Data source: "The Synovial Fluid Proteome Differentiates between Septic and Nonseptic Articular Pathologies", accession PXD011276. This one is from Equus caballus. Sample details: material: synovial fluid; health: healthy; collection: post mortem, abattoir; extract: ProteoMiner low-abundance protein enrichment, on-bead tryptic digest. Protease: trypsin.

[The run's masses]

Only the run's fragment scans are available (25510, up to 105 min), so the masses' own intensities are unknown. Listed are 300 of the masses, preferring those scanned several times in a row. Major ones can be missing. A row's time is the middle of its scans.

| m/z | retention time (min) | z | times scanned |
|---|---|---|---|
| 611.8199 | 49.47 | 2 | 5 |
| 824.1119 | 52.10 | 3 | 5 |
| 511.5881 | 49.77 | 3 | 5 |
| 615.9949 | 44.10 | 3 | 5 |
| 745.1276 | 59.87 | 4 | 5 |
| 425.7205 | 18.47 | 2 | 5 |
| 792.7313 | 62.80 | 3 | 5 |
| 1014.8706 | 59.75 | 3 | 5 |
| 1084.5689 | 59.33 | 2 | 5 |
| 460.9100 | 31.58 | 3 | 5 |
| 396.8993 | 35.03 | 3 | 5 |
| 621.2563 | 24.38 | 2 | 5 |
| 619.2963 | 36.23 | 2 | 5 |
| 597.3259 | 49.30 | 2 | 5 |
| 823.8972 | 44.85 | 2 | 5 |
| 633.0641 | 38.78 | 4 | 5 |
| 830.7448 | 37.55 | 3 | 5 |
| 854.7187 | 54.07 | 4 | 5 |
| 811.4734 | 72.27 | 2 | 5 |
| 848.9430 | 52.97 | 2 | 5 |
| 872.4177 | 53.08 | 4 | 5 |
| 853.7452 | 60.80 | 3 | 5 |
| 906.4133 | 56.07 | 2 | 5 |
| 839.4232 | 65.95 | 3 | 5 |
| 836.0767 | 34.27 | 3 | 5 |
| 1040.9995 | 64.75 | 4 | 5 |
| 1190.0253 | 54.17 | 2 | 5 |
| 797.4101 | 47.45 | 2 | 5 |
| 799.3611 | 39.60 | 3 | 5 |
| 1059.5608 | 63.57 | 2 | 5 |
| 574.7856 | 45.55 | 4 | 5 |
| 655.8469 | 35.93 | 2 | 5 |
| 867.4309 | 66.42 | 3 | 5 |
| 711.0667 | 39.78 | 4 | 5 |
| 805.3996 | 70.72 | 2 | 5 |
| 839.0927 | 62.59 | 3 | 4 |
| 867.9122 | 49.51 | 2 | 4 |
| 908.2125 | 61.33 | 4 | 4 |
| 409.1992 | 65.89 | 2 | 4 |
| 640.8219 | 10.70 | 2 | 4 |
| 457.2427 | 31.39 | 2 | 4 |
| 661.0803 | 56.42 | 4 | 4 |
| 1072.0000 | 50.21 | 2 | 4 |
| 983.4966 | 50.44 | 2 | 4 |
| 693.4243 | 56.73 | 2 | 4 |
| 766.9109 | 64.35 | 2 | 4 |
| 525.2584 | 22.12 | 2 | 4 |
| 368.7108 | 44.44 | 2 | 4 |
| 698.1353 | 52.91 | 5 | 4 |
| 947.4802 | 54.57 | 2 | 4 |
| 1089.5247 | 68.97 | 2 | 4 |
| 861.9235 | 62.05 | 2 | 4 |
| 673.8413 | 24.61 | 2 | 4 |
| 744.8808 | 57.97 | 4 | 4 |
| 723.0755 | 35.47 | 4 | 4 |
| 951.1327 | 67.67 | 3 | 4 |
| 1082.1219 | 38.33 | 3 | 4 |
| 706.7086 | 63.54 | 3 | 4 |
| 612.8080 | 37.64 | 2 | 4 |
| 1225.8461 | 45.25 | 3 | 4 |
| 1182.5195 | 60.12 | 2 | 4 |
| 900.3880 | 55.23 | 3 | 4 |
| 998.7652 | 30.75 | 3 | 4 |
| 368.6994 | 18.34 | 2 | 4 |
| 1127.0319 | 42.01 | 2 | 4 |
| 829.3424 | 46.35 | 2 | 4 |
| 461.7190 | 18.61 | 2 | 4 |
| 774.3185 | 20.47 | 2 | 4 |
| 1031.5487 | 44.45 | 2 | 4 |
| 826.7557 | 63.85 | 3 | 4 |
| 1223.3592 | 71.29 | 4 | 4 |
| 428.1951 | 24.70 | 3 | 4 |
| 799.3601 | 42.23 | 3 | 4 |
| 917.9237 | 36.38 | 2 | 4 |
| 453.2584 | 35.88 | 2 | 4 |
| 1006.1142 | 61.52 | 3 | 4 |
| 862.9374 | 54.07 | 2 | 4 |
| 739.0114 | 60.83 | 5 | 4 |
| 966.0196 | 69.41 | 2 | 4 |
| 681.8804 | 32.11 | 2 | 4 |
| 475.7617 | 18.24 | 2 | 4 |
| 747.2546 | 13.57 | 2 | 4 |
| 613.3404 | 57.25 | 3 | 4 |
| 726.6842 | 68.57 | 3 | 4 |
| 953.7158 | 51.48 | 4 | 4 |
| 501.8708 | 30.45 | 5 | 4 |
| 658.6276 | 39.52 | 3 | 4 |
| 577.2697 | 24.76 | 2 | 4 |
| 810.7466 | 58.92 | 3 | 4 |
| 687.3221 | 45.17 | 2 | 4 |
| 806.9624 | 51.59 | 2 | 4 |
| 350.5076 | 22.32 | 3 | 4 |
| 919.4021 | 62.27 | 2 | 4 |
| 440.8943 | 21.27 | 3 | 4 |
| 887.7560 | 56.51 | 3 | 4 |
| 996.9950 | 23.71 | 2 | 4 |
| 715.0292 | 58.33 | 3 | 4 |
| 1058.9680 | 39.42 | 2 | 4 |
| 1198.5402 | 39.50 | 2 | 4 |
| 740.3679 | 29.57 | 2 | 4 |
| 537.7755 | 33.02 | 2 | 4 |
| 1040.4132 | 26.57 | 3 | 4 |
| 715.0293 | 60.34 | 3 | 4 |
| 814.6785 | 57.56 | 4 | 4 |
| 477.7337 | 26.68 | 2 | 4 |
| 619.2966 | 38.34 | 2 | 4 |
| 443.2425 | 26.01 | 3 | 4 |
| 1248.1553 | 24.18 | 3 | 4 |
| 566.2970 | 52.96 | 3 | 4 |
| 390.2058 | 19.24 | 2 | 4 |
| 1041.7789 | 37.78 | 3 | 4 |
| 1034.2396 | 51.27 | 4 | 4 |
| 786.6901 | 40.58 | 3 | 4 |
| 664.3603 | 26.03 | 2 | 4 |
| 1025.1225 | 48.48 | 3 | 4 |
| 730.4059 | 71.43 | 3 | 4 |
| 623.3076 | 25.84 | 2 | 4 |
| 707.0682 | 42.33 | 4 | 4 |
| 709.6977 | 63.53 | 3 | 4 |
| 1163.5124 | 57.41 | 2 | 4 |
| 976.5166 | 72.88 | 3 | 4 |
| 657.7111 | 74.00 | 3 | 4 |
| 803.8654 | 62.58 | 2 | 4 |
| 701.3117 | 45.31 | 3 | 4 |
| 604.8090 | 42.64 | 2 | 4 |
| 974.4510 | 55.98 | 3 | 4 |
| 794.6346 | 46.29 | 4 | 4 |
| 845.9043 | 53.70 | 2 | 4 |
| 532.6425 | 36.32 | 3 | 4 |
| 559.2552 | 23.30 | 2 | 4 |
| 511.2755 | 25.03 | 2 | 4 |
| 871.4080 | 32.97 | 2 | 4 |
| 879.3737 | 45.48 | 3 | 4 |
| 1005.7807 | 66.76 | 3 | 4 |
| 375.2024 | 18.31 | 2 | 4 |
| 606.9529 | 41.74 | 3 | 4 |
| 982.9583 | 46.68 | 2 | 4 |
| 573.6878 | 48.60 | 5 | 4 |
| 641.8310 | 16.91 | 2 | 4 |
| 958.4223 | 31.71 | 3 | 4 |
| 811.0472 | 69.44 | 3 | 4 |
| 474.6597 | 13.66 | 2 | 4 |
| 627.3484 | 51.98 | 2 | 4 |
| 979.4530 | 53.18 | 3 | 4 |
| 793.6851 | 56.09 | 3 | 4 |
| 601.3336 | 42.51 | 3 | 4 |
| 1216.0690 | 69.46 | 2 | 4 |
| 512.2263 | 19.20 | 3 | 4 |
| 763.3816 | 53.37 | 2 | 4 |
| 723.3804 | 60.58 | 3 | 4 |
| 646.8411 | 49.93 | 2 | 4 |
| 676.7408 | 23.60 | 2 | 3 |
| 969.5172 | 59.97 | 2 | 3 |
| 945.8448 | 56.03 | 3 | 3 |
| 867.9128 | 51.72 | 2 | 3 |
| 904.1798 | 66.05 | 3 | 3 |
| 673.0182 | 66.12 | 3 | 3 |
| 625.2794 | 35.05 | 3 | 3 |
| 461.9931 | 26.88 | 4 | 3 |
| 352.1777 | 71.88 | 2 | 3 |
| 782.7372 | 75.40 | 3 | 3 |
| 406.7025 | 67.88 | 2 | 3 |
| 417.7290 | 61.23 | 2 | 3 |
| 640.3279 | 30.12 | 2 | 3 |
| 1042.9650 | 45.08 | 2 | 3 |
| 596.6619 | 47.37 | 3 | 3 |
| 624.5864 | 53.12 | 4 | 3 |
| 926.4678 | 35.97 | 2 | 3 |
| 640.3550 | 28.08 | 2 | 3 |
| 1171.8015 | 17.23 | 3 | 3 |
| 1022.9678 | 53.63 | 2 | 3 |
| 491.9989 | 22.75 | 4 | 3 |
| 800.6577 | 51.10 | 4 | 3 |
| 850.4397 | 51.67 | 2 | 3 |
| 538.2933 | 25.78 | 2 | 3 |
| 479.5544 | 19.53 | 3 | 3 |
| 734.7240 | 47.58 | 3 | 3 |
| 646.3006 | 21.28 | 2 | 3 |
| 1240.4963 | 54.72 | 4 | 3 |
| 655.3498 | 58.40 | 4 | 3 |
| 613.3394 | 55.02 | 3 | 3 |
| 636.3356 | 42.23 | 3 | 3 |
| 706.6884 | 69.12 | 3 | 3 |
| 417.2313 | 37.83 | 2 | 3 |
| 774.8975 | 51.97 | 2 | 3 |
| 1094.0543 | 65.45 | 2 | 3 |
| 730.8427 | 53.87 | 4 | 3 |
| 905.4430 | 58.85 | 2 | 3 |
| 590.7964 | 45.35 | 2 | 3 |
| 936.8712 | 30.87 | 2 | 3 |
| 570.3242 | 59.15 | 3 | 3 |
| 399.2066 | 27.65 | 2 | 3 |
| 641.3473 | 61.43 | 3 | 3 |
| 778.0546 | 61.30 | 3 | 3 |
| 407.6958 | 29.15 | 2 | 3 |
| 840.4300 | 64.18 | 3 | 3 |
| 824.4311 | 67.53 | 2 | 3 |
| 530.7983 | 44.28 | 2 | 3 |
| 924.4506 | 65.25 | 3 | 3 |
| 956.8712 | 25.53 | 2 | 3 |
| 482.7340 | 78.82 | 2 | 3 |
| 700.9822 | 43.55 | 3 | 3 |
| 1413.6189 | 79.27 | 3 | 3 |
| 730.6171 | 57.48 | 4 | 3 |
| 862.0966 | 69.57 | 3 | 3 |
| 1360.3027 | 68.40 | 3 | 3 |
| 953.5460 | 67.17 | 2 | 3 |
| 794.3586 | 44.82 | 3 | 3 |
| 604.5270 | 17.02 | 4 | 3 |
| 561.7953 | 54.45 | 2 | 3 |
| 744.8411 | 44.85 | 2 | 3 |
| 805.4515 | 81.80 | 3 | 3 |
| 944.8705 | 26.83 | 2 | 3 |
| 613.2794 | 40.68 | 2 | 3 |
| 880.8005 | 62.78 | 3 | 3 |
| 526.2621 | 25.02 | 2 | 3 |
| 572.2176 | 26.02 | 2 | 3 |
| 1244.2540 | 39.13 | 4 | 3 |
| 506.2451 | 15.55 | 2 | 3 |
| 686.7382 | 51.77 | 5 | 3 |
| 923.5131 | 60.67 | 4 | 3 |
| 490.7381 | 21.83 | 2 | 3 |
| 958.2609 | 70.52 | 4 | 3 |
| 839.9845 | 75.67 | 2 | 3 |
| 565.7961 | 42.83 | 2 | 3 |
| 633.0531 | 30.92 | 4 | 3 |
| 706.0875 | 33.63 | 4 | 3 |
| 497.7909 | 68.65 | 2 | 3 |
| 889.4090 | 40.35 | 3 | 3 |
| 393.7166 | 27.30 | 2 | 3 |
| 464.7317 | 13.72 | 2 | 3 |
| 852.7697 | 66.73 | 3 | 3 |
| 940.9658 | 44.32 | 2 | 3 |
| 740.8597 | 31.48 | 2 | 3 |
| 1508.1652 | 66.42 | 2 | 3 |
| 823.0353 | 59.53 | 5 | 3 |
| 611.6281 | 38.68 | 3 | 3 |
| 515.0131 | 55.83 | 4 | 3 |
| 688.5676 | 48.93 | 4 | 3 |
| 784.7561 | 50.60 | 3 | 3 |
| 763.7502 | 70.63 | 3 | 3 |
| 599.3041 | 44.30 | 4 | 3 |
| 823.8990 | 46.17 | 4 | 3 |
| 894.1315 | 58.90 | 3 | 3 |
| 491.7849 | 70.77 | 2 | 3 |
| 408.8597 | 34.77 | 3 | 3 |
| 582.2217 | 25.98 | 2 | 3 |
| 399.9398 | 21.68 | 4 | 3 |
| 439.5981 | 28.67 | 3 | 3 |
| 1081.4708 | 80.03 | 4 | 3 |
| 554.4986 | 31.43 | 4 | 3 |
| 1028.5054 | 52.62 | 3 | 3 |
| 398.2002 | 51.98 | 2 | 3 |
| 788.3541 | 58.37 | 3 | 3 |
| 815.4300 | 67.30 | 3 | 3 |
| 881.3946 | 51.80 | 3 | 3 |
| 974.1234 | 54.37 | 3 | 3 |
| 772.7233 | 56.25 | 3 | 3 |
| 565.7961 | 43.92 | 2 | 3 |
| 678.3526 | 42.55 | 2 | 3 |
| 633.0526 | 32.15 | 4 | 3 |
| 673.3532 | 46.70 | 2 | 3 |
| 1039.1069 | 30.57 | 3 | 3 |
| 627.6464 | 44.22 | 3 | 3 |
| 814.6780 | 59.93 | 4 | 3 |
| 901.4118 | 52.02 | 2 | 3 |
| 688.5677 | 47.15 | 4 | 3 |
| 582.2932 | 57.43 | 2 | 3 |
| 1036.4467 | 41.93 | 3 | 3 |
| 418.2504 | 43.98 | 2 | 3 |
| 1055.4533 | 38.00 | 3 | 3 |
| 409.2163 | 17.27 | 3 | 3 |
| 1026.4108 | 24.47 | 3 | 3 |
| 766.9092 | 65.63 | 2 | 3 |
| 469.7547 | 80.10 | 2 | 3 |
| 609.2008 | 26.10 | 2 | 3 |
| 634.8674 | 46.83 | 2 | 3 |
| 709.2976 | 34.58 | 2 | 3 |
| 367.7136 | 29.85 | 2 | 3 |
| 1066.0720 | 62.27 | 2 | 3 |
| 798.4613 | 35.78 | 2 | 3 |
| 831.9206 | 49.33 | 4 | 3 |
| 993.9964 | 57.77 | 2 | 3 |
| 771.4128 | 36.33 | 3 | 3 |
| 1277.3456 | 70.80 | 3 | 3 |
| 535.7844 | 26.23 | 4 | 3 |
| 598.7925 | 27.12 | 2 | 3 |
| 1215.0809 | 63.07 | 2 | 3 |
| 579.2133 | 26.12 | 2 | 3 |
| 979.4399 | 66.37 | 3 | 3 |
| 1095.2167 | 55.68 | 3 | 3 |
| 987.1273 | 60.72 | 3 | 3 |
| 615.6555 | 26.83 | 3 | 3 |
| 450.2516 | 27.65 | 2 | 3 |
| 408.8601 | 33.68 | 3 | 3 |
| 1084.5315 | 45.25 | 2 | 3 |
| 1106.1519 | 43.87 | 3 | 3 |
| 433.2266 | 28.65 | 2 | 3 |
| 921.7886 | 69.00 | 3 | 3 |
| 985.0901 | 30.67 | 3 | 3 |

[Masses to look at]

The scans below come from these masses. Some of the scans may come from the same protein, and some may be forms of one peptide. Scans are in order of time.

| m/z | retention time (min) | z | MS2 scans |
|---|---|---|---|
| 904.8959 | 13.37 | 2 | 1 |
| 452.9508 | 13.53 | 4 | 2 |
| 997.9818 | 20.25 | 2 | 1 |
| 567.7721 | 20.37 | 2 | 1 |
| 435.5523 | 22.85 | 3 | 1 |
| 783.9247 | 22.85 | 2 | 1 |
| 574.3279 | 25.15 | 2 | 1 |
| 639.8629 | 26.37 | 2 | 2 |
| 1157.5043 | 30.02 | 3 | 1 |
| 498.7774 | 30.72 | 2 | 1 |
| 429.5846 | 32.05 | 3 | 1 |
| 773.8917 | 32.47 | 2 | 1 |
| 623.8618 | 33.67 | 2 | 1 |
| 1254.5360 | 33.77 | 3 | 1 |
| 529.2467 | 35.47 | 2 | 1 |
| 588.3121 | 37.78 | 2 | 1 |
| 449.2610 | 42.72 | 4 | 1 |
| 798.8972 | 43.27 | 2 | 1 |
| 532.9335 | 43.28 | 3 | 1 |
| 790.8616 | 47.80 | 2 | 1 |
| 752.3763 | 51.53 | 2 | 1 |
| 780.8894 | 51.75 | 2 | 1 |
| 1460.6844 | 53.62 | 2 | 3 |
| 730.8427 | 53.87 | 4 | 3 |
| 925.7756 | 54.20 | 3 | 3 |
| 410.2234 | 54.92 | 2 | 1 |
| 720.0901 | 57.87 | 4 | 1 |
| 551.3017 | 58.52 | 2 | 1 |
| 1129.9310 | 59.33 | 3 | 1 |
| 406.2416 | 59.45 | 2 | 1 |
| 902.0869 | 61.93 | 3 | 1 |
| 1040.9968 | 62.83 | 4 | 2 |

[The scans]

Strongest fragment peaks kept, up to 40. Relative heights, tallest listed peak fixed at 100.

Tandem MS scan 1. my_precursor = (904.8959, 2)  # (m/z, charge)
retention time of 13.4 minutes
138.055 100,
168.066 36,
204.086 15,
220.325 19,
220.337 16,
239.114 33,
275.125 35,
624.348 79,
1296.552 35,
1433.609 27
Explained peaks: y6 624.35, y11 1296.55, y12 1433.61, b2 239.11, HH internal 275.13
Rank 1: THHHSC(+57.02)C(+57.02)QHPPSPAR
Confidence: 90%
Could also be: none
From: Extracellular matrix protein 1 (ECM1, F6QYS3)

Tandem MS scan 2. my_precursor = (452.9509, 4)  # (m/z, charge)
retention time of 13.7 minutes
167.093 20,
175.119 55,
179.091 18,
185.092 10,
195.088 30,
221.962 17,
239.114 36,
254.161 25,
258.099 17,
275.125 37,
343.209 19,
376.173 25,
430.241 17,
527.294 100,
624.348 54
Explained peaks: y1 175.12, y3 343.21, y4 430.24, y5 527.29, y6 624.35, b2 239.11, b3 376.17, PS internal 185.09, HH internal 275.13
Rank 1: THHHSC(+57.02)C(+57.02)QHPPSPAR
Confidence: 99%
Could also be: none
From: Extracellular matrix protein 1 (ECM1, F6QYS3)

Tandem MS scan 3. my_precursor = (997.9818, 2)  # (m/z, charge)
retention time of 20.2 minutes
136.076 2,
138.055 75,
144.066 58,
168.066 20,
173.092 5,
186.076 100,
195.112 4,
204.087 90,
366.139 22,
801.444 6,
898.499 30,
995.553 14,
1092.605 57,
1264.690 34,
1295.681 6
Explained peaks: no ion series assigned
Rank 1: unidentified

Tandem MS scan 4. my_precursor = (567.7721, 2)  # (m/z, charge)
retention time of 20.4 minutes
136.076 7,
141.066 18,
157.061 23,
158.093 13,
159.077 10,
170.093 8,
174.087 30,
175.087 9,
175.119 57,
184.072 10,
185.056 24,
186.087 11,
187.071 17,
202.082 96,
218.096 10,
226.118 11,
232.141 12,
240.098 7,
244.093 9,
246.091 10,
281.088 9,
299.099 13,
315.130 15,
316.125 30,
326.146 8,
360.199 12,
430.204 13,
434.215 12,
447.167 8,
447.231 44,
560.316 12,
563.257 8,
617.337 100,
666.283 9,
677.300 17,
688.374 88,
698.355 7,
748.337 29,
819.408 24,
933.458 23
Explained peaks: y1 175.12, y3 360.20, y4 447.23, y5 560.32, y6 617.34, y7 688.37, y8 819.41, y9 933.46, b2 202.08, b3 316.13, b4 447.17, y1-NH3 158.09, y4-NH3 430.20, b2-H2O 184.07, b2-NH3 185.06, b3-NH3 299.10, a2 174.09, GQ internal 186.09, NM-CO internal 218.10, NM internal 246.09
Rank 1: NSNMAGISGQR
Confidence: 99%
Could also be: none
From: Serpin family D member 1 (SERPIND1, F7BM31)

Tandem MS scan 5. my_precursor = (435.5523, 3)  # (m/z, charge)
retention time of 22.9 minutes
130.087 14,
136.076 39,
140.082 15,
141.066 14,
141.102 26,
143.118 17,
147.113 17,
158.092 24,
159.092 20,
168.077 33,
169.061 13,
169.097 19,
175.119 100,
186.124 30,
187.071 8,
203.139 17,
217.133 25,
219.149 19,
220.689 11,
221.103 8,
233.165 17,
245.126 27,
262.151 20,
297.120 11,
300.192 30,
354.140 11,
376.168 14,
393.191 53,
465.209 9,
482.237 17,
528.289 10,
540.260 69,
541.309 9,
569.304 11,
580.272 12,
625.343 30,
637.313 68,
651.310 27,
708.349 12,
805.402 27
Explained peaks: y1 175.12, y2 262.15, y3 393.19, y4 540.26, y5 637.31, y6 708.35, y7 805.40, y2-NH3 245.13, y3-NH3 376.17, b2-H2O 168.08, b2-NH3 169.06, b3-H2O 297.12, b4-H2O 354.14, b5-H2O 482.24, b6-NH3 580.27, b7-NH3 651.31, a2 158.09, PA-CO internal 141.10, PA internal 169.10, GK internal 186.12, GE internal 187.07
Rank 1: QGEGKPAPFMSR
Confidence: 99%
Could also be: none
From: Extracellular matrix protein 1 (ECM1, F6QYS3)

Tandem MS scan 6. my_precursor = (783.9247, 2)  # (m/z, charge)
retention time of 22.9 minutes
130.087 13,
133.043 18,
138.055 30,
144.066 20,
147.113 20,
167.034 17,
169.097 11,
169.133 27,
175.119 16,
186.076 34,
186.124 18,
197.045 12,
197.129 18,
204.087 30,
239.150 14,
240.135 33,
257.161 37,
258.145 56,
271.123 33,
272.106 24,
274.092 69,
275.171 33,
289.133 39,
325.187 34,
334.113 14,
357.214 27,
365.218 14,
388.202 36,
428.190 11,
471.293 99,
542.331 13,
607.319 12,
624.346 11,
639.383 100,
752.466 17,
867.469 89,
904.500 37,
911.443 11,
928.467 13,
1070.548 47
Explained peaks: y1 147.11, y2 275.17, y4 471.29, y5 542.33, y6 639.38, y7 752.47, b2 289.13, b3 388.20, b8 928.47, y1-NH3 130.09, y2-H2O 257.16, y2-NH3 258.15, y3-NH3 357.21, b2-H2O 271.12, b2-NH3 272.11, b8-NH3 911.44, a1 133.04, PA internal 169.10, PV-CO internal 169.13, PV internal 197.13, PVQ internal 325.19, PAPV internal 365.22, NNQA internal 428.19
Rank 1: C(+57.02)KVNNQALPAPVQK
Confidence: 99%
Could also be: none
From: a variant or close relative of Immunoglobulin heavy constant mu (IGHM, A0A5F5PLA4)

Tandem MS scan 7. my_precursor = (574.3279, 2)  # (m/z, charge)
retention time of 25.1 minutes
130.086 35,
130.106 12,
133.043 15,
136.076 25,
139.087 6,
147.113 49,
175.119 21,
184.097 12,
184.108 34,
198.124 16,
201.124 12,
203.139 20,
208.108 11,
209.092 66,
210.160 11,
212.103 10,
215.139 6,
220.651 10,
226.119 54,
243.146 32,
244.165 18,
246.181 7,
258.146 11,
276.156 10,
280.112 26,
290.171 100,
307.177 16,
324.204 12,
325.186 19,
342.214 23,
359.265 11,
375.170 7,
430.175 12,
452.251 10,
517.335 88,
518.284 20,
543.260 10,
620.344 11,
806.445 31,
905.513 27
Explained peaks: y1 147.11, y2 246.18, y3 359.27, y5 620.34, y7 806.45, y8 905.51, b2 243.15, b3 342.21, y1-NH3 130.09, b2-NH3 226.12, b3-H2O 324.20, b3-NH3 325.19, TC(+57.02)L internal 375.17, immonium C(cam) 133.04
Rank 1: NKVSVTC(+57.02)LVK
Confidence: 99%
Could also be: none
From: Immunoglobulin heavy constant mu (IGHM, A0A5F5PLA4)

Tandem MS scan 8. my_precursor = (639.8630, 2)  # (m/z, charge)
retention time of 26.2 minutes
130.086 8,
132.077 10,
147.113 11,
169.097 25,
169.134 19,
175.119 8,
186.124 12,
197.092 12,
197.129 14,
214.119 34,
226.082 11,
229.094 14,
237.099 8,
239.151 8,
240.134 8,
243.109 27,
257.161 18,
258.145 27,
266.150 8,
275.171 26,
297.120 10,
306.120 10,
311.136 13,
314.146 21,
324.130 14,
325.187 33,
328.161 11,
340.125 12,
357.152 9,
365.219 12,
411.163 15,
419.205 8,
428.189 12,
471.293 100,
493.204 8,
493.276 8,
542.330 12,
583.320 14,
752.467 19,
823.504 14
Compared with scan 6, this peptide measures about 288.12 Da lighter. Shared peaks include scan 6's y1, y2, y4, y5 and y7.
Explained peaks: y1 147.11, y2 275.17, y4 471.29, y5 542.33, y7 752.47, y8 823.50, b2 214.12, b3 328.16, y1-NH3 130.09, y2-H2O 257.16, y2-NH3 258.15, b2-NH3 197.09, b3-NH3 311.14, a2 186.12, PA internal 169.10, PV-CO internal 169.13, PV internal 197.13, NN internal 229.09, NQ internal 243.11, PAP internal 266.15, NQA internal 314.15, PVQ internal 325.19, NNQ internal 357.15, PAPV internal 365.22, NNQA internal 428.19, PAPVQ internal 493.28
Rank 1: VNNQALPAPVQK
Confidence: 99%
Could also be: none
From: a variant or close relative of Immunoglobulin heavy constant mu (IGHM, A0A5F5PLA4)

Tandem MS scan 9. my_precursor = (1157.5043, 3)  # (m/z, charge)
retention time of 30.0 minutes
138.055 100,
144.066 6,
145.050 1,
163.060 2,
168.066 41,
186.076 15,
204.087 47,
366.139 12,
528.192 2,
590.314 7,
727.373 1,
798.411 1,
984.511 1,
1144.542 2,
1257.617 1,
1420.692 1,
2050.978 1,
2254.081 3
Explained peaks: y6 590.31, y7 727.37, y8 798.41, y10 984.51, y11 1144.54, y12 1257.62, y13 1420.69, oxonium HexNAc fragment 138.06, oxonium HexNAc fragment 144.07, oxonium HexNAc-2H2O 168.07, oxonium HexNAc-H2O 186.08, oxonium HexNAc 204.09, oxonium HexHexNAc 366.14, oxonium Hex2HexNAc 528.19, Y0 2050.98, Y1 2254.08
Rank 1: SSLN(+1419.50)QTYIC(+57.02)SVAHPASSTK
Confidence: 90%
Could also be: none
From: Immunoglobulin heavy constant mu (IGHM, H9GZQ9)

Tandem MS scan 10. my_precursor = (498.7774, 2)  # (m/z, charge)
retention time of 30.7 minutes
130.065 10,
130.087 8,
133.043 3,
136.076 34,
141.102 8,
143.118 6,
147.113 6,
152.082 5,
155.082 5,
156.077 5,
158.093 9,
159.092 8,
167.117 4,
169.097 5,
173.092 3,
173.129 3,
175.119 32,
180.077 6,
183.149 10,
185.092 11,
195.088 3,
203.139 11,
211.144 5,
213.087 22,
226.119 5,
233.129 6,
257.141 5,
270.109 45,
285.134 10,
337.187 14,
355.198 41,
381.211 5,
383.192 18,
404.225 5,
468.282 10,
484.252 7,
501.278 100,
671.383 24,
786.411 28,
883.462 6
Explained peaks: y1 175.12, y4 404.23, y5 501.28, y7 671.38, y8 786.41, y9 883.46, b2 211.14, b4 383.19, y1-NH3 158.09, y5-NH3 484.25, a2 183.15, a4 355.20, PA-CO internal 141.10, PA internal 169.10, PD-CO internal 185.09, PD internal 213.09, PAG internal 226.12, PDG internal 270.11
Rank 1: LPDGIPAGTR
Confidence: 99%
Could also be: none
From: Insulin-like growth factor-binding protein complex acid labile subunit (IGFALS, A0A3Q2LBE4)

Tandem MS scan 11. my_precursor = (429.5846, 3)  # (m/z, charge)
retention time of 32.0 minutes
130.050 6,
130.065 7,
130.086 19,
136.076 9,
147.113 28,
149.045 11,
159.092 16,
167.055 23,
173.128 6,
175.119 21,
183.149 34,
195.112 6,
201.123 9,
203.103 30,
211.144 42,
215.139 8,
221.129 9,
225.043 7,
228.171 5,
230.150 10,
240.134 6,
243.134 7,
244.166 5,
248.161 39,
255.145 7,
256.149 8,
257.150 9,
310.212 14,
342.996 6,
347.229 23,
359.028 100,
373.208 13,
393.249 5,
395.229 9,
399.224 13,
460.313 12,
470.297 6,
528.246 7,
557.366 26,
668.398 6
Explained peaks: y1 147.11, y2 248.16, y3 347.23, y4 460.31, y5 557.37, b2 228.17, b4 470.30, y1-NH3 130.09, y2-H2O 230.15, y6-H2O 668.40, b2-NH3 211.14, PLV internal 310.21
Rank 1: VKELMEPLVTK
Confidence: 99%
Could also be: none
From: Apolipoprotein C-IV (APOC4, A0A9L0SV57)

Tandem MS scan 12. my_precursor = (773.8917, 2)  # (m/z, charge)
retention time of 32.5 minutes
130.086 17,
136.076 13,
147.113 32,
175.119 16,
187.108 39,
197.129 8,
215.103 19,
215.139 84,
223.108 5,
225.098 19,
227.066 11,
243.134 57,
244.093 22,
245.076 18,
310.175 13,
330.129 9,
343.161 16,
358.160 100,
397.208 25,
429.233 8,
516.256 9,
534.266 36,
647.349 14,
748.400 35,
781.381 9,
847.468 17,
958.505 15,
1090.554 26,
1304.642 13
Explained peaks: y1 147.11, y2 310.18, y3 397.21, y4 534.27, y5 647.35, y6 748.40, y7 847.47, y9 1090.55, y11 1304.64, b2 243.13, b3 358.16, y1-NH3 130.09, y4-H2O 516.26, y8-NH3 958.51, a2 215.14, DV-CO internal 187.11, DV internal 215.10, HS internal 225.10, ED-H2O internal 227.07, DQ internal 244.09, ED internal 245.08, DVD internal 330.13, VDQ internal 343.16, immonium Y 136.08
Rank 1: LEDVDQVTLHSYK
Confidence: 99%
Could also be: none
From: Inter-alpha-trypsin inhibitor heavy chain 2 (ITIH2, F7DAF6)

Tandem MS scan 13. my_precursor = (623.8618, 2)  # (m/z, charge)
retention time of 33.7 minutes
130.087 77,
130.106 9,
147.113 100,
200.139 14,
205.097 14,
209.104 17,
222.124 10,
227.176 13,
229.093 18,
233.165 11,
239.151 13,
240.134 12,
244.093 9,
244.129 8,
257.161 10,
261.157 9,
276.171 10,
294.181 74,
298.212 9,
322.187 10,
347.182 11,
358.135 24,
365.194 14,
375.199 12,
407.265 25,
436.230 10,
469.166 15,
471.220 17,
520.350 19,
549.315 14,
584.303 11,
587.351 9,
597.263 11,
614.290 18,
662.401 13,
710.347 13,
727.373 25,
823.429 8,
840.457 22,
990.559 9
Explained peaks: y1 147.11, y2 294.18, y3 407.27, y4 520.35, y8 990.56, b2 257.16, b5 614.29, b6 727.37, b7 840.46, y1-NH3 130.09, y2-H2O 276.17, b2-H2O 239.15, b2-NH3 240.13, b5-NH3 597.26, b6-NH3 710.35, b7-NH3 823.43, IL internal 227.18, NN internal 229.09, NE internal 244.09, NNE internal 358.14, NNEI internal 471.22
Rank 1: KQNNEILLFK
Confidence: 99%
Could also be: none
From: Pentraxin family member (CRP, F6PZG1)

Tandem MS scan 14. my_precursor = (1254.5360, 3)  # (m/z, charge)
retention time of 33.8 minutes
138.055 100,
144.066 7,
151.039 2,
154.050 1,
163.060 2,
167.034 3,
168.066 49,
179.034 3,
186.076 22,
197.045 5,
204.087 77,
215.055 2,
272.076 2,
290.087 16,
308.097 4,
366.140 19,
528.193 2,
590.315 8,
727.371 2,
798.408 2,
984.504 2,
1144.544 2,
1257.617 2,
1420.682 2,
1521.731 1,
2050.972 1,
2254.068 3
Explained peaks: y6 590.32, y7 727.37, y8 798.41, y10 984.50, y11 1144.54, y12 1257.62, y13 1420.68, y14 1521.73, oxonium HexNAc fragment 138.06, oxonium HexNAc fragment 144.07, oxonium HexNAc-2H2O 168.07, oxonium HexNAc-H2O 186.08, oxonium HexNAc 204.09, oxonium HexHexNAc 366.14, oxonium Hex2HexNAc 528.19, Y0 2050.97, Y1 2254.07
Rank 1: SSLNQTYIC(+57.02)SVAHPASSTK carrying about 1711 Da of N-glycan of unsettled composition
Confidence: 90%
Could also be: none
From: Immunoglobulin heavy constant mu (IGHM, H9GZQ9)

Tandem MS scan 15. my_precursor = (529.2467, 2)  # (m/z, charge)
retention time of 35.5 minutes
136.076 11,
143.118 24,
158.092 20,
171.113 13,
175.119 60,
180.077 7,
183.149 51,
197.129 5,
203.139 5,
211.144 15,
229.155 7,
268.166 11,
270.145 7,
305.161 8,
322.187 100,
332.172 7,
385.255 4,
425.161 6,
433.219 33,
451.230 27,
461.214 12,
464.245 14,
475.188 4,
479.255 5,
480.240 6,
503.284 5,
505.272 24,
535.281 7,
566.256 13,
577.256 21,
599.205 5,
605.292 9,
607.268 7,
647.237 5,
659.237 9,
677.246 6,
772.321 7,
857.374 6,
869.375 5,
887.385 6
Explained peaks: y1 175.12, y2 322.19, y3 451.23, y5 677.25, y7 887.39, b2 171.11, b3 268.17, b6 607.27, y1-NH3 158.09, y2-NH3 305.16, y3-H2O 433.22, y5-H2O 659.24, y6-H2O 772.32, y7-H2O 869.38, a2 143.12, PL-CO internal 183.15, PL internal 211.14
Rank 1: VAPLSDEFR + an aluminium ion in place of three protons (+23.958 Da) (site open)
Confidence: 90%
Could also be: none
From: Apolipoprotein A-I (APOA1, A0A3Q2KK07)

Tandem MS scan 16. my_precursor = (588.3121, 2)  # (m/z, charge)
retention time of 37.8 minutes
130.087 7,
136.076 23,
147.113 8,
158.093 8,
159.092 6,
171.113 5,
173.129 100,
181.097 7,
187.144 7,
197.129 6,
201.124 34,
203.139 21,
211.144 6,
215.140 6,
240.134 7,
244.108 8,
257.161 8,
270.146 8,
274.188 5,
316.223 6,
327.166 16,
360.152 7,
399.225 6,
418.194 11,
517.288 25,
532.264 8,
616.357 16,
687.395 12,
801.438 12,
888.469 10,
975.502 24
Explained peaks: y2 274.19, y4 517.29, y5 616.36, y6 687.40, y7 801.44, y8 888.47, y9 975.50, b2 201.12, y1-NH3 158.09, y2-NH3 257.16, b3-H2O 270.15, a2 173.13, AV internal 171.11, GW internal 244.11, SSNA internal 360.15, immonium W 159.09
Rank 1: SLSSNAVGWVR
Confidence: 99%
Could also be: none
From: a variant or close relative of Immunoglobulin heavy constant mu (IGHM, A0A5F5PLA4)

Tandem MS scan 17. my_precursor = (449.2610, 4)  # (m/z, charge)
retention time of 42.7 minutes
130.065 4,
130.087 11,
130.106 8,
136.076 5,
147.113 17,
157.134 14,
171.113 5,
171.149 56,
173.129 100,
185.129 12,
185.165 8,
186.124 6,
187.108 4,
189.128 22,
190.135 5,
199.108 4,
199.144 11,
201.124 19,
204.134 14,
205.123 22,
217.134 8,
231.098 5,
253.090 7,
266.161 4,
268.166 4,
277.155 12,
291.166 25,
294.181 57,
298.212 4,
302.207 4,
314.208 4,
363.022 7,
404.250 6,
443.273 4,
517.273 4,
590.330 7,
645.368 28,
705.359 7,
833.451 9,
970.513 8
Explained peaks: y1 147.11, y2 204.13, y3 291.17, y4 404.25, y5 590.33, y6 705.36, y7 833.45, y8 970.51, b2 199.14, y1-NH3 130.09, y2-H2O 186.12, y2-NH3 187.11, b3-H2O 268.17, a2 171.15, ILA internal 298.21, SIL internal 314.21
Rank 1: VVSILAIQHKDWLSGK
Confidence: 99%
Could also be: none
From: Immunoglobulin heavy constant mu (IGHM, A0A5F5PLA4)

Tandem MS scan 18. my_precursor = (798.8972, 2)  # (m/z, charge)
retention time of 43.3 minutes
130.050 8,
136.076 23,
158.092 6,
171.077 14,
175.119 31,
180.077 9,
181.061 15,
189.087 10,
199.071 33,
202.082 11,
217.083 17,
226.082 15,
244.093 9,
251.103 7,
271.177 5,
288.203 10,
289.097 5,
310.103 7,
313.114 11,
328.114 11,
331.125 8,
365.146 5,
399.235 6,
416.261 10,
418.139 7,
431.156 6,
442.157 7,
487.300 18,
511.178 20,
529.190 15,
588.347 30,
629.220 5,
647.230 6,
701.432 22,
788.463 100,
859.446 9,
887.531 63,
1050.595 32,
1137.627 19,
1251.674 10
Explained peaks: y1 175.12, y2 288.20, y3 416.26, y4 487.30, y5 588.35, y6 701.43, y7 788.46, y8 887.53, y9 1050.60, y10 1137.63, y11 1251.67, b2 217.08, y1-NH3 158.09, y2-NH3 271.18, y3-NH3 399.24, b2-H2O 199.07, b3-H2O 328.11, b4-H2O 442.16, b5-H2O 529.19, a2 189.09, NS internal 202.08, EN-H2O internal 226.08, EN internal 244.09, SY internal 251.10, SEN-H2O internal 313.11, SEN internal 331.13, NSY internal 365.15, immonium Y 136.08
Rank 1: ESENSYVSLTAQLR
Confidence: 99%
Could also be: none
From: Pentraxin family member (CRP, F6PZG1)

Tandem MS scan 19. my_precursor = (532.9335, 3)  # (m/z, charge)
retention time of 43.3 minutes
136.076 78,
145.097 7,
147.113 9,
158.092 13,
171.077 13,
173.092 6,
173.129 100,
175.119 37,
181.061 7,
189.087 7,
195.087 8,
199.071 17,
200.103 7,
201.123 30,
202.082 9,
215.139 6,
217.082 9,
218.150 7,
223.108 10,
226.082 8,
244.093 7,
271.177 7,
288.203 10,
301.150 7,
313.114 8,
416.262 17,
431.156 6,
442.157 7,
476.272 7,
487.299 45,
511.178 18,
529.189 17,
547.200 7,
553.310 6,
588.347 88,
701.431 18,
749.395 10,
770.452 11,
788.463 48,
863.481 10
The same neutral mass as scan 18, at another charge and at about the same time. Recurring here: that scan's b2, y1, y2, y3, y4, y5, y6 and y7.
Explained peaks: y1 175.12, y2 288.20, y3 416.26, y4 487.30, y5 588.35, y6 701.43, y7 788.46, b2 217.08, b5 547.20, y1-NH3 158.09, y2-NH3 271.18, y7-H2O 770.45, b2-H2O 199.07, b4-H2O 442.16, b5-H2O 529.19, a2 189.09, TA-CO internal 145.10, TA internal 173.09, SL-CO internal 173.13, AQ internal 200.10, SL internal 201.12, NS internal 202.08, LT internal 215.14, EN-H2O internal 226.08, EN internal 244.09, TAQ internal 301.15, immonium Y 136.08
Rank 1: ESENSYVSLTAQLR
Confidence: 99%
Could also be: none
From: Pentraxin family member (CRP, F6PZG1)

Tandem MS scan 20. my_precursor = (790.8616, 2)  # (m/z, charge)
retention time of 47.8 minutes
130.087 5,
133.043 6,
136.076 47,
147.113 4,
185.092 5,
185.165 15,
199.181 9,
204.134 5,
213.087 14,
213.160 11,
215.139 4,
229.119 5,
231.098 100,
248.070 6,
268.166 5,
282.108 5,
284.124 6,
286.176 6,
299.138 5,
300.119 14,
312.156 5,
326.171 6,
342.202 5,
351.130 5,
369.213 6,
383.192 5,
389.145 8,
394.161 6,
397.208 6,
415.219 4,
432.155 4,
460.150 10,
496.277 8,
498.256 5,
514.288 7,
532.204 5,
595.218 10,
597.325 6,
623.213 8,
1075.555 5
Explained peaks: y2 231.10, y3 394.16, b2 213.16, b3 342.20, b5 514.29, y2-H2O 213.09, y5-H2O 623.21, b5-H2O 496.28, a2 185.17, LT internal 215.14, VE internal 229.12, SC(+57.02) internal 248.07, TAL-H2O internal 268.17, PDS-H2O internal 282.11, TAL internal 286.18, PDS internal 300.12, ETAL internal 415.22, PDSC(+57.02) internal 460.15, immonium C(cam) 133.04, immonium Y 136.08
Rank 1: IVETALTPDSC(+57.02)YPD
Confidence: 90%
Could also be: none
From: Joining chain of multimeric IgA and IgM (A0A9L0RV55)

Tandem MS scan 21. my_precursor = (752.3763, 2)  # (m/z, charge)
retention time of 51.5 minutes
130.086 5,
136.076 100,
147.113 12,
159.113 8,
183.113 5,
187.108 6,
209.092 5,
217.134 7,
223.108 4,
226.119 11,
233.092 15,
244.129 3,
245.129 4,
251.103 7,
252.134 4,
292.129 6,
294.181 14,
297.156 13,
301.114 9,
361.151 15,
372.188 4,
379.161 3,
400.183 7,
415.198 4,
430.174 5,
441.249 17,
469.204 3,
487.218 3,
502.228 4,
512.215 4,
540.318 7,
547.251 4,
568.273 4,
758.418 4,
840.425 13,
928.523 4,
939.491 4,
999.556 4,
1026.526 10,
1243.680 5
Explained peaks: y1 147.11, y2 294.18, y3 441.25, y4 540.32, y8 840.43, y9 939.49, y10 1026.53, b3 292.13, b4 379.16, y1-NH3 130.09, b4-H2O 361.15, b6-H2O 547.25, SV-CO internal 159.11, SV internal 187.11, YS-CO internal 223.11, SVG-H2O internal 226.12, YS-H2O internal 233.09, SVG internal 244.13, YS internal 251.10, GGAD internal 301.11, immonium Y 136.08
Rank 1: GAYSVSVGGADVFFK
Confidence: 99%
Could also be: none
From: Pentraxin family member (CRP, F6PZG1)
Another precursor seems to contribute: VC(+57.02)PFAGILENGAVR (2+, m/z 751.89): y7 758.42, y9 928.52, y10 999.56, y12 1243.68

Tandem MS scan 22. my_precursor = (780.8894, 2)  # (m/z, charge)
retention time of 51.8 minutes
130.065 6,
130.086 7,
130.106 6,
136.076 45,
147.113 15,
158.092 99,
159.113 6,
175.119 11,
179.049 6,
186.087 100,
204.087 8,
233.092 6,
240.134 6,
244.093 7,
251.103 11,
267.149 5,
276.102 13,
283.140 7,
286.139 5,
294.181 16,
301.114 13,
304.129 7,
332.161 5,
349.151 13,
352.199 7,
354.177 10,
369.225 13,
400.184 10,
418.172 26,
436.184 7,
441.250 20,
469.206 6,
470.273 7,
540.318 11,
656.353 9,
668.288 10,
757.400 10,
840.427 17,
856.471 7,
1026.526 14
Compared with scan 21, the neutral mass is about 57.03 Da heavier. The peaks in common include scan 21's y1, y2, y3, y4, y8 and y10. Moved by the same mass: scan 21's b3 to 349.15, b4 to 436.18.
Explained peaks: y1 147.11, y2 294.18, y3 441.25, y4 540.32, y8 840.43, y10 1026.53, b2 186.09, b3 349.15, b4 436.18, y1-NH3 130.09, b4-H2O 418.17, a2 158.09, YS-H2O internal 233.09, GAD internal 244.09, YS internal 251.10, ADV internal 286.14, GGAD internal 301.11, immonium Y 136.08
Rank 1: (+57.02)-GAYSVSVGGADVFFK
Confidence: 75%
Could also be: something unlisted (25%)
From: Pentraxin family member (CRP, F6PZG1), if the peptide is right

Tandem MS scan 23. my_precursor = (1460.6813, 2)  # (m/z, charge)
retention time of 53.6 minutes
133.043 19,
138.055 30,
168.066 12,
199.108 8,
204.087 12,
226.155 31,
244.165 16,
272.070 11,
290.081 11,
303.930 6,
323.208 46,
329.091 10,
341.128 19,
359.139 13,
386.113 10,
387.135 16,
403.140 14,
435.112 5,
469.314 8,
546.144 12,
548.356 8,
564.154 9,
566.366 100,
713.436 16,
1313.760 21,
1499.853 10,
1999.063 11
Explained peaks: y2 244.17, y4 469.31, y5 566.37, y6 713.44, y12 1313.76, y14 1499.85, y18 1999.06, b2 290.08, b5 564.15, y2-H2O 226.16, b2-H2O 272.07, b3-H2O 329.09, b4-H2O 386.11, b5-H2O 546.14, PT internal 199.11, PPK internal 323.21, C(+57.02)PT-H2O internal 341.13, C(+57.02)PT internal 359.14, C(+57.02)PE internal 387.14, C(+57.02)GGC(+57.02) internal 435.11, immonium C(cam) 133.04
Rank 1: EC(+57.02)GGC(+57.02)PTC(+57.02)PEC(+57.02)LSVGPSVFIFPPKPK
Confidence: 90%
Could also be: none
From: a variant or close relative of Immunoglobulin heavy constant mu (IGHM, A0A5F5PLA4)

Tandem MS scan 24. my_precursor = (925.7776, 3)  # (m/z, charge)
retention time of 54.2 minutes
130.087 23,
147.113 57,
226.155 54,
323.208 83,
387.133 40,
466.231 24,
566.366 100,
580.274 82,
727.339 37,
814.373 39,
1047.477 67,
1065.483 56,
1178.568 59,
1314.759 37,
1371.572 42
Explained peaks: y1 147.11, y4 466.23, y6 580.27, y7 727.34, y8 814.37, y13 1371.57, b10 1065.48, b11 1178.57, y1-NH3 130.09, b10-H2O 1047.48
Rank 1: KGYNVETDASIILGQEQDSFGGGFDK
Confidence: 90%
Could also be: none
From: Pentraxin family member (CRP, F6PZG1)

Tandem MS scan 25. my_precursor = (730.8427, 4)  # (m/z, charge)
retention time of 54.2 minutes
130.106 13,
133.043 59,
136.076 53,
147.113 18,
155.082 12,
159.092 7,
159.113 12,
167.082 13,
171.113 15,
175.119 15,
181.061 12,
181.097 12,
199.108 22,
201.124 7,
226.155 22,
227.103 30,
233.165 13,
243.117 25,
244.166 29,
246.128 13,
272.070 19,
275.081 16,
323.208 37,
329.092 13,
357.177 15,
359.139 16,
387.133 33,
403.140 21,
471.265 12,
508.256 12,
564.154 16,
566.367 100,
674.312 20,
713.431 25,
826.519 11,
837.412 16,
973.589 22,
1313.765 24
Same neutral mass as scan 23, in a different charge state. Shared peaks include that scan's b5, y2, y5, y6 and y12.
Explained peaks: y1 147.11, y2 244.17, y5 566.37, y6 713.43, y7 826.52, y8 973.59, y12 1313.77, b5 564.15, y2-H2O 226.16, b2-H2O 272.07, b3-H2O 329.09, C(+57.02)GG internal 275.08, PPK internal 323.21, C(+57.02)PT internal 359.14, C(+57.02)PE internal 387.13, immonium C(cam) 133.04
Rank 1: EC(+57.02)GGC(+57.02)PTC(+57.02)PEC(+57.02)LSVGPSVFIFPPKPK
Confidence: 90%
Could also be: none
From: a variant or close relative of Immunoglobulin heavy constant mu (IGHM, A0A5F5PLA4)

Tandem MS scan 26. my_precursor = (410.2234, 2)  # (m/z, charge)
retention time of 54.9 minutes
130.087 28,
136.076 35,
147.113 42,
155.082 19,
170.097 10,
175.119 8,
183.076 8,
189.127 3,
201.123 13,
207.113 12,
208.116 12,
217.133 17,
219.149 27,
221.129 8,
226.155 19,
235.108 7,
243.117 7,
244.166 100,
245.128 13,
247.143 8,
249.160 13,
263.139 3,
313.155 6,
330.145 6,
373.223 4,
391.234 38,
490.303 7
Explained peaks: y1 147.11, y2 244.17, y3 391.23, y4 490.30, b2 183.08, b3 330.15, y1-NH3 130.09, y2-H2O 226.16, y3-H2O 373.22, a2 155.08, FP-CO internal 217.13, FV-CO internal 219.15, FP internal 245.13, FV internal 247.14
Rank 1: (-17.03)-QAFVFPK
Confidence: 99%
Could also be: none
From: Pentraxin family member (CRP, F6PZG1)

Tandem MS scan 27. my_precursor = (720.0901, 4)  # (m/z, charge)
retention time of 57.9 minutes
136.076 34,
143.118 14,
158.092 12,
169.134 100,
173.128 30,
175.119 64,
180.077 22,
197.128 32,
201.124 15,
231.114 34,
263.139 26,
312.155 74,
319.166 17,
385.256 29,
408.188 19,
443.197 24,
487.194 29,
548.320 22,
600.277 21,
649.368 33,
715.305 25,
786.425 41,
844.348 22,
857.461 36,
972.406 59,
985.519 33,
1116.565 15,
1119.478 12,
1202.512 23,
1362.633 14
Explained peaks: y1 175.12, y3 385.26, y4 548.32, y5 649.37, y6 786.43, y7 857.46, y8 985.52, y9 1116.57, y11 1362.63, b4 487.19, b5 600.28, b6 715.31, b7 844.35, b8 972.41, b9 1119.48, y1-NH3 158.09, b10-H2O 1202.51, VP-CO internal 169.13, TV-CO internal 173.13, VP internal 197.13, TV internal 201.12, PVD internal 312.16, PVDM internal 443.20, immonium Y 136.08
Rank 1: DSFHLDEQFTVPVDMMQAHTYPLR
Confidence: 99%
Could also be: none
From: Serpin family F member 2 (SERPINF2, A0A9L0TER8)

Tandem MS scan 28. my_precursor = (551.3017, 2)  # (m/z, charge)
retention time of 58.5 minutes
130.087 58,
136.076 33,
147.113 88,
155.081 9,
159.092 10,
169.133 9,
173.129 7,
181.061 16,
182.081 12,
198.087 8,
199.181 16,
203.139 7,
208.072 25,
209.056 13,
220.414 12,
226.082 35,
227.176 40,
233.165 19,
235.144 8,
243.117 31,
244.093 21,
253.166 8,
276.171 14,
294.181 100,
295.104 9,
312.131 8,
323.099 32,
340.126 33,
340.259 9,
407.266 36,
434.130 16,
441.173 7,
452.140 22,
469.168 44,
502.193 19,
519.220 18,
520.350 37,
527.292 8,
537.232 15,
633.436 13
Compared with scan 13, the neutral mass is about 145.12 Da lighter. Shared peaks include scan 13's y1, y2, y3 and y4. Shifted by that mass: that scan's b5 to 469.17 (b4 here).
Explained peaks: y1 147.11, y2 294.18, y3 407.27, y4 520.35, y5 633.44, b2 226.08, b3 340.13, b4 469.17, y1-NH3 130.09, y2-H2O 276.17, b2-H2O 208.07, b2-NH3 209.06, b3-NH3 323.10, b4-NH3 452.14, a2 198.09, a3 312.13, a4 441.17, IL-CO internal 199.18, IL internal 227.18, NE internal 244.09, ILL internal 340.26
Rank 1: (-17.03)-QNNEILLFK
Confidence: 99%
Could also be: none
From: Pentraxin family member (CRP, F6PZG1)

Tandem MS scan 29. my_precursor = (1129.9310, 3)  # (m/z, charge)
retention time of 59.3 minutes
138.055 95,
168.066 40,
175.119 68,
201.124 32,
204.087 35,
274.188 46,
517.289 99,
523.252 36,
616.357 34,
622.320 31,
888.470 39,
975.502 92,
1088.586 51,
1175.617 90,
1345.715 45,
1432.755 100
Against scan 16, this peptide measures about 2212.16 Da heavier. The peaks in common include scan 16's y2, y4, y5, y8 and y9.
Explained peaks: y1 175.12, y2 274.19, y4 517.29, y5 616.36, y8 888.47, y9 975.50, y10 1088.59, y11 1175.62, y13 1345.72, y14 1432.76, b6-H2O 523.25, b7-H2O 622.32, LS internal 201.12
Rank 1: ESGPGLVKPSQTLSLTC(+57.02)TVSGLSLSSNAVGWVR
Confidence: 90%
Could also be: none
From: a variant or close relative of Immunoglobulin heavy constant mu (IGHM, A0A5F5PLA4)

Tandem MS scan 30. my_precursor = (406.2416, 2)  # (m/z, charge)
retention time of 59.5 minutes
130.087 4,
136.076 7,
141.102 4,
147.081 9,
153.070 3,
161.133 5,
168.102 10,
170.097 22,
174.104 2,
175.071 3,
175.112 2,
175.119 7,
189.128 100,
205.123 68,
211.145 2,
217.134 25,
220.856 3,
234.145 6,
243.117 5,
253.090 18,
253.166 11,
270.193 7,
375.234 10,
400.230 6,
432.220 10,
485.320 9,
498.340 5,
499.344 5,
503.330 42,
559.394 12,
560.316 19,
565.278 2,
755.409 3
Explained peaks: no ion series assigned
Rank 1: no confident match

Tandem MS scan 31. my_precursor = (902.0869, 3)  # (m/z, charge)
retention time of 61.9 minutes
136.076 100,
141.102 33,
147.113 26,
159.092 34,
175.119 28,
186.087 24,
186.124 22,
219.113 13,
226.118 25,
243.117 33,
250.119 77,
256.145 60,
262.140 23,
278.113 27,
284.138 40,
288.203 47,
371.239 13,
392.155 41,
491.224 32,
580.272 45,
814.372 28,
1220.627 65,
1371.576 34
Explained peaks: y1 147.11, y2 262.14, y6 580.27, y8 814.37, y13 1371.58, b2 278.11, b3 392.16, b4 491.22, a2 250.12, GQ internal 186.09, immonium Y 136.08
Rank 1: (+57.02)-GYNVETDASIILGQEQDSFGGGFDK
Confidence: 40%
Could also be: something unlisted (60%)
From: Pentraxin family member (CRP, F6PZG1), if the peptide is right

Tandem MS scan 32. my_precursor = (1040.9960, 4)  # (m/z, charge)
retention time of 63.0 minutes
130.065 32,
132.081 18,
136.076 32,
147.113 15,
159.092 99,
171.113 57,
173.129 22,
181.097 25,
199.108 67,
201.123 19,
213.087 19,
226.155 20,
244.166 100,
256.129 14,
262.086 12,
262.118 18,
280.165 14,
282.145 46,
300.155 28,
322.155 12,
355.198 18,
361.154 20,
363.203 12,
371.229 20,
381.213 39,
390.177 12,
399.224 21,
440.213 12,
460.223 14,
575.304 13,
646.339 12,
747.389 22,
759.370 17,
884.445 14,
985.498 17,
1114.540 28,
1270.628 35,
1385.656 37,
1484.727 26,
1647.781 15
Explained peaks: y1 147.11, y2 244.17, y5 575.30, y6 646.34, y7 747.39, y8 884.45, y9 985.50, y10 1114.54, y12 1270.63, y13 1385.66, y14 1484.73, y15 1647.78, b2 199.11, b3 300.16, b4 399.22, b7 759.37, y2-H2O 226.16, y3-H2O 355.20, b2-H2O 181.10, b3-H2O 282.15, b4-H2O 381.21, a2 171.11, a4 371.23, TV-CO internal 173.13, TV internal 201.12, PD internal 213.09, TC(+57.02) internal 262.09, FN internal 262.12, VTC(+57.02) internal 361.15, QFN internal 390.18, PDVQ internal 440.21, VTC(+57.02)V internal 460.22, immonium Y 136.08, immonium W 159.09
Rank 1: TPTVTC(+57.02)VVVDVGHDFPDVQFNWYVDGVETHTATTEPK
Confidence: 90%
Could also be: none
From: Immunoglobulin heavy constant mu (IGHM, A0A5F5PLA4)

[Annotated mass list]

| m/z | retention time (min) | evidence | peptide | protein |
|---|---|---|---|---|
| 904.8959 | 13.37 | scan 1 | THHHSC(+57.02)C(+57.02)QHPPSPAR | ECM1 |
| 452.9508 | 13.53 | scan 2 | THHHSC(+57.02)C(+57.02)QHPPSPAR | ECM1 |
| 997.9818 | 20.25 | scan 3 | no label | - |
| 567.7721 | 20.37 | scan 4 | NSNMAGISGQR | SERPIND1 |
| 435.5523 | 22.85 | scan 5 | QGEGKPAPFMSR | ECM1 |
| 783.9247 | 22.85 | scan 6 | C(+57.02)KVNNQALPAPVQK | a variant or close relative of IGHM |
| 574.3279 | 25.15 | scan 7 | NKVSVTC(+57.02)LVK | IGHM |
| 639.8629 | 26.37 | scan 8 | VNNQALPAPVQK | a variant or close relative of IGHM |
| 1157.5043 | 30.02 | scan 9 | SSLN(+1419.50)QTYIC(+57.02)SVAHPASSTK | IGHM |
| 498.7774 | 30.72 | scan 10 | LPDGIPAGTR | IGFALS |
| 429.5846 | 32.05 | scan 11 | VKELMEPLVTK | APOC4 |
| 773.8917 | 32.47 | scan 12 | LEDVDQVTLHSYK | ITIH2 |
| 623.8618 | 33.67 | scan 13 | KQNNEILLFK | CRP |
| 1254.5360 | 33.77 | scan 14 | SSLNQTYIC(+57.02)SVAHPASSTK, glycosylated (about 1711 Da of glycan, composition uncertain) | IGHM |
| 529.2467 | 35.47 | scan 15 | VAPLSDEFR and an aluminium ion in place of three protons (+23.958 Da), position not fixed by the fragments | APOA1 |
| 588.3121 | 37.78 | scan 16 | SLSSNAVGWVR | a variant or close relative of IGHM |
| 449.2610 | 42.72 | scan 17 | VVSILAIQHKDWLSGK | IGHM |
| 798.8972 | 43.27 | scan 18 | ESENSYVSLTAQLR | CRP |
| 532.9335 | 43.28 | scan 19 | ESENSYVSLTAQLR | CRP |
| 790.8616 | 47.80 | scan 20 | IVETALTPDSC(+57.02)YPD | Joining chain of multimeric IgA and IgM (A0A9L0RV55) |
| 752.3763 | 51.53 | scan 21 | GAYSVSVGGADVFFK | CRP |
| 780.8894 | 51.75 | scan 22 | (+57.02)-GAYSVSVGGADVFFK (uncertain) | CRP, if the peptide is right |
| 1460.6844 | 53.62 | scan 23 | EC(+57.02)GGC(+57.02)PTC(+57.02)PEC(+57.02)LSVGPSVFIFPPKPK | a variant or close relative of IGHM |
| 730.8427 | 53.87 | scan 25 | EC(+57.02)GGC(+57.02)PTC(+57.02)PEC(+57.02)LSVGPSVFIFPPKPK | a variant or close relative of IGHM |
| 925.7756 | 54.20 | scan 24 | KGYNVETDASIILGQEQDSFGGGFDK | CRP |
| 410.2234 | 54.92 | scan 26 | (-17.03)-QAFVFPK | CRP |
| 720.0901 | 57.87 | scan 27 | DSFHLDEQFTVPVDMMQAHTYPLR | SERPINF2 |
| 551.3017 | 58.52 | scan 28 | (-17.03)-QNNEILLFK | CRP |
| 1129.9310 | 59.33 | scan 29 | ESGPGLVKPSQTLSLTC(+57.02)TVSGLSLSSNAVGWVR | a variant or close relative of IGHM |
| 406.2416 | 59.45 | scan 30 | no label | - |
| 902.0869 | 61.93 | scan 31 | (+57.02)-GYNVETDASIILGQEQDSFGGGFDK (only a guess) | CRP, if the peptide is right |
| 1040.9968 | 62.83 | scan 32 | TPTVTC(+57.02)VVVDVGHDFPDVQFNWYVDGVETHTATTEPK | IGHM |

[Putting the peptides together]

- Scans 1, 2 and 5: 2 peptides of Extracellular matrix protein 1 (ECM1, F6QYS3). These scans cover residues 148-159 and 400-414 of its 562 residues.
- Scans 6, 7, 8, 16, 17, 23, 25, 29 and 32: 8 peptides of Immunoglobulin heavy constant mu (IGHM, A0A5F5PLA4) or of its close relatives.
- Scans 13, 18, 19, 21, 24, 26 and 28: 6 peptides of Pentraxin family member (CRP, F6PZG1). These scans cover residues 26-46, 75-84, 88-102 and 140-165 of its 223 residues. Scans 22 and 31 may belong here too.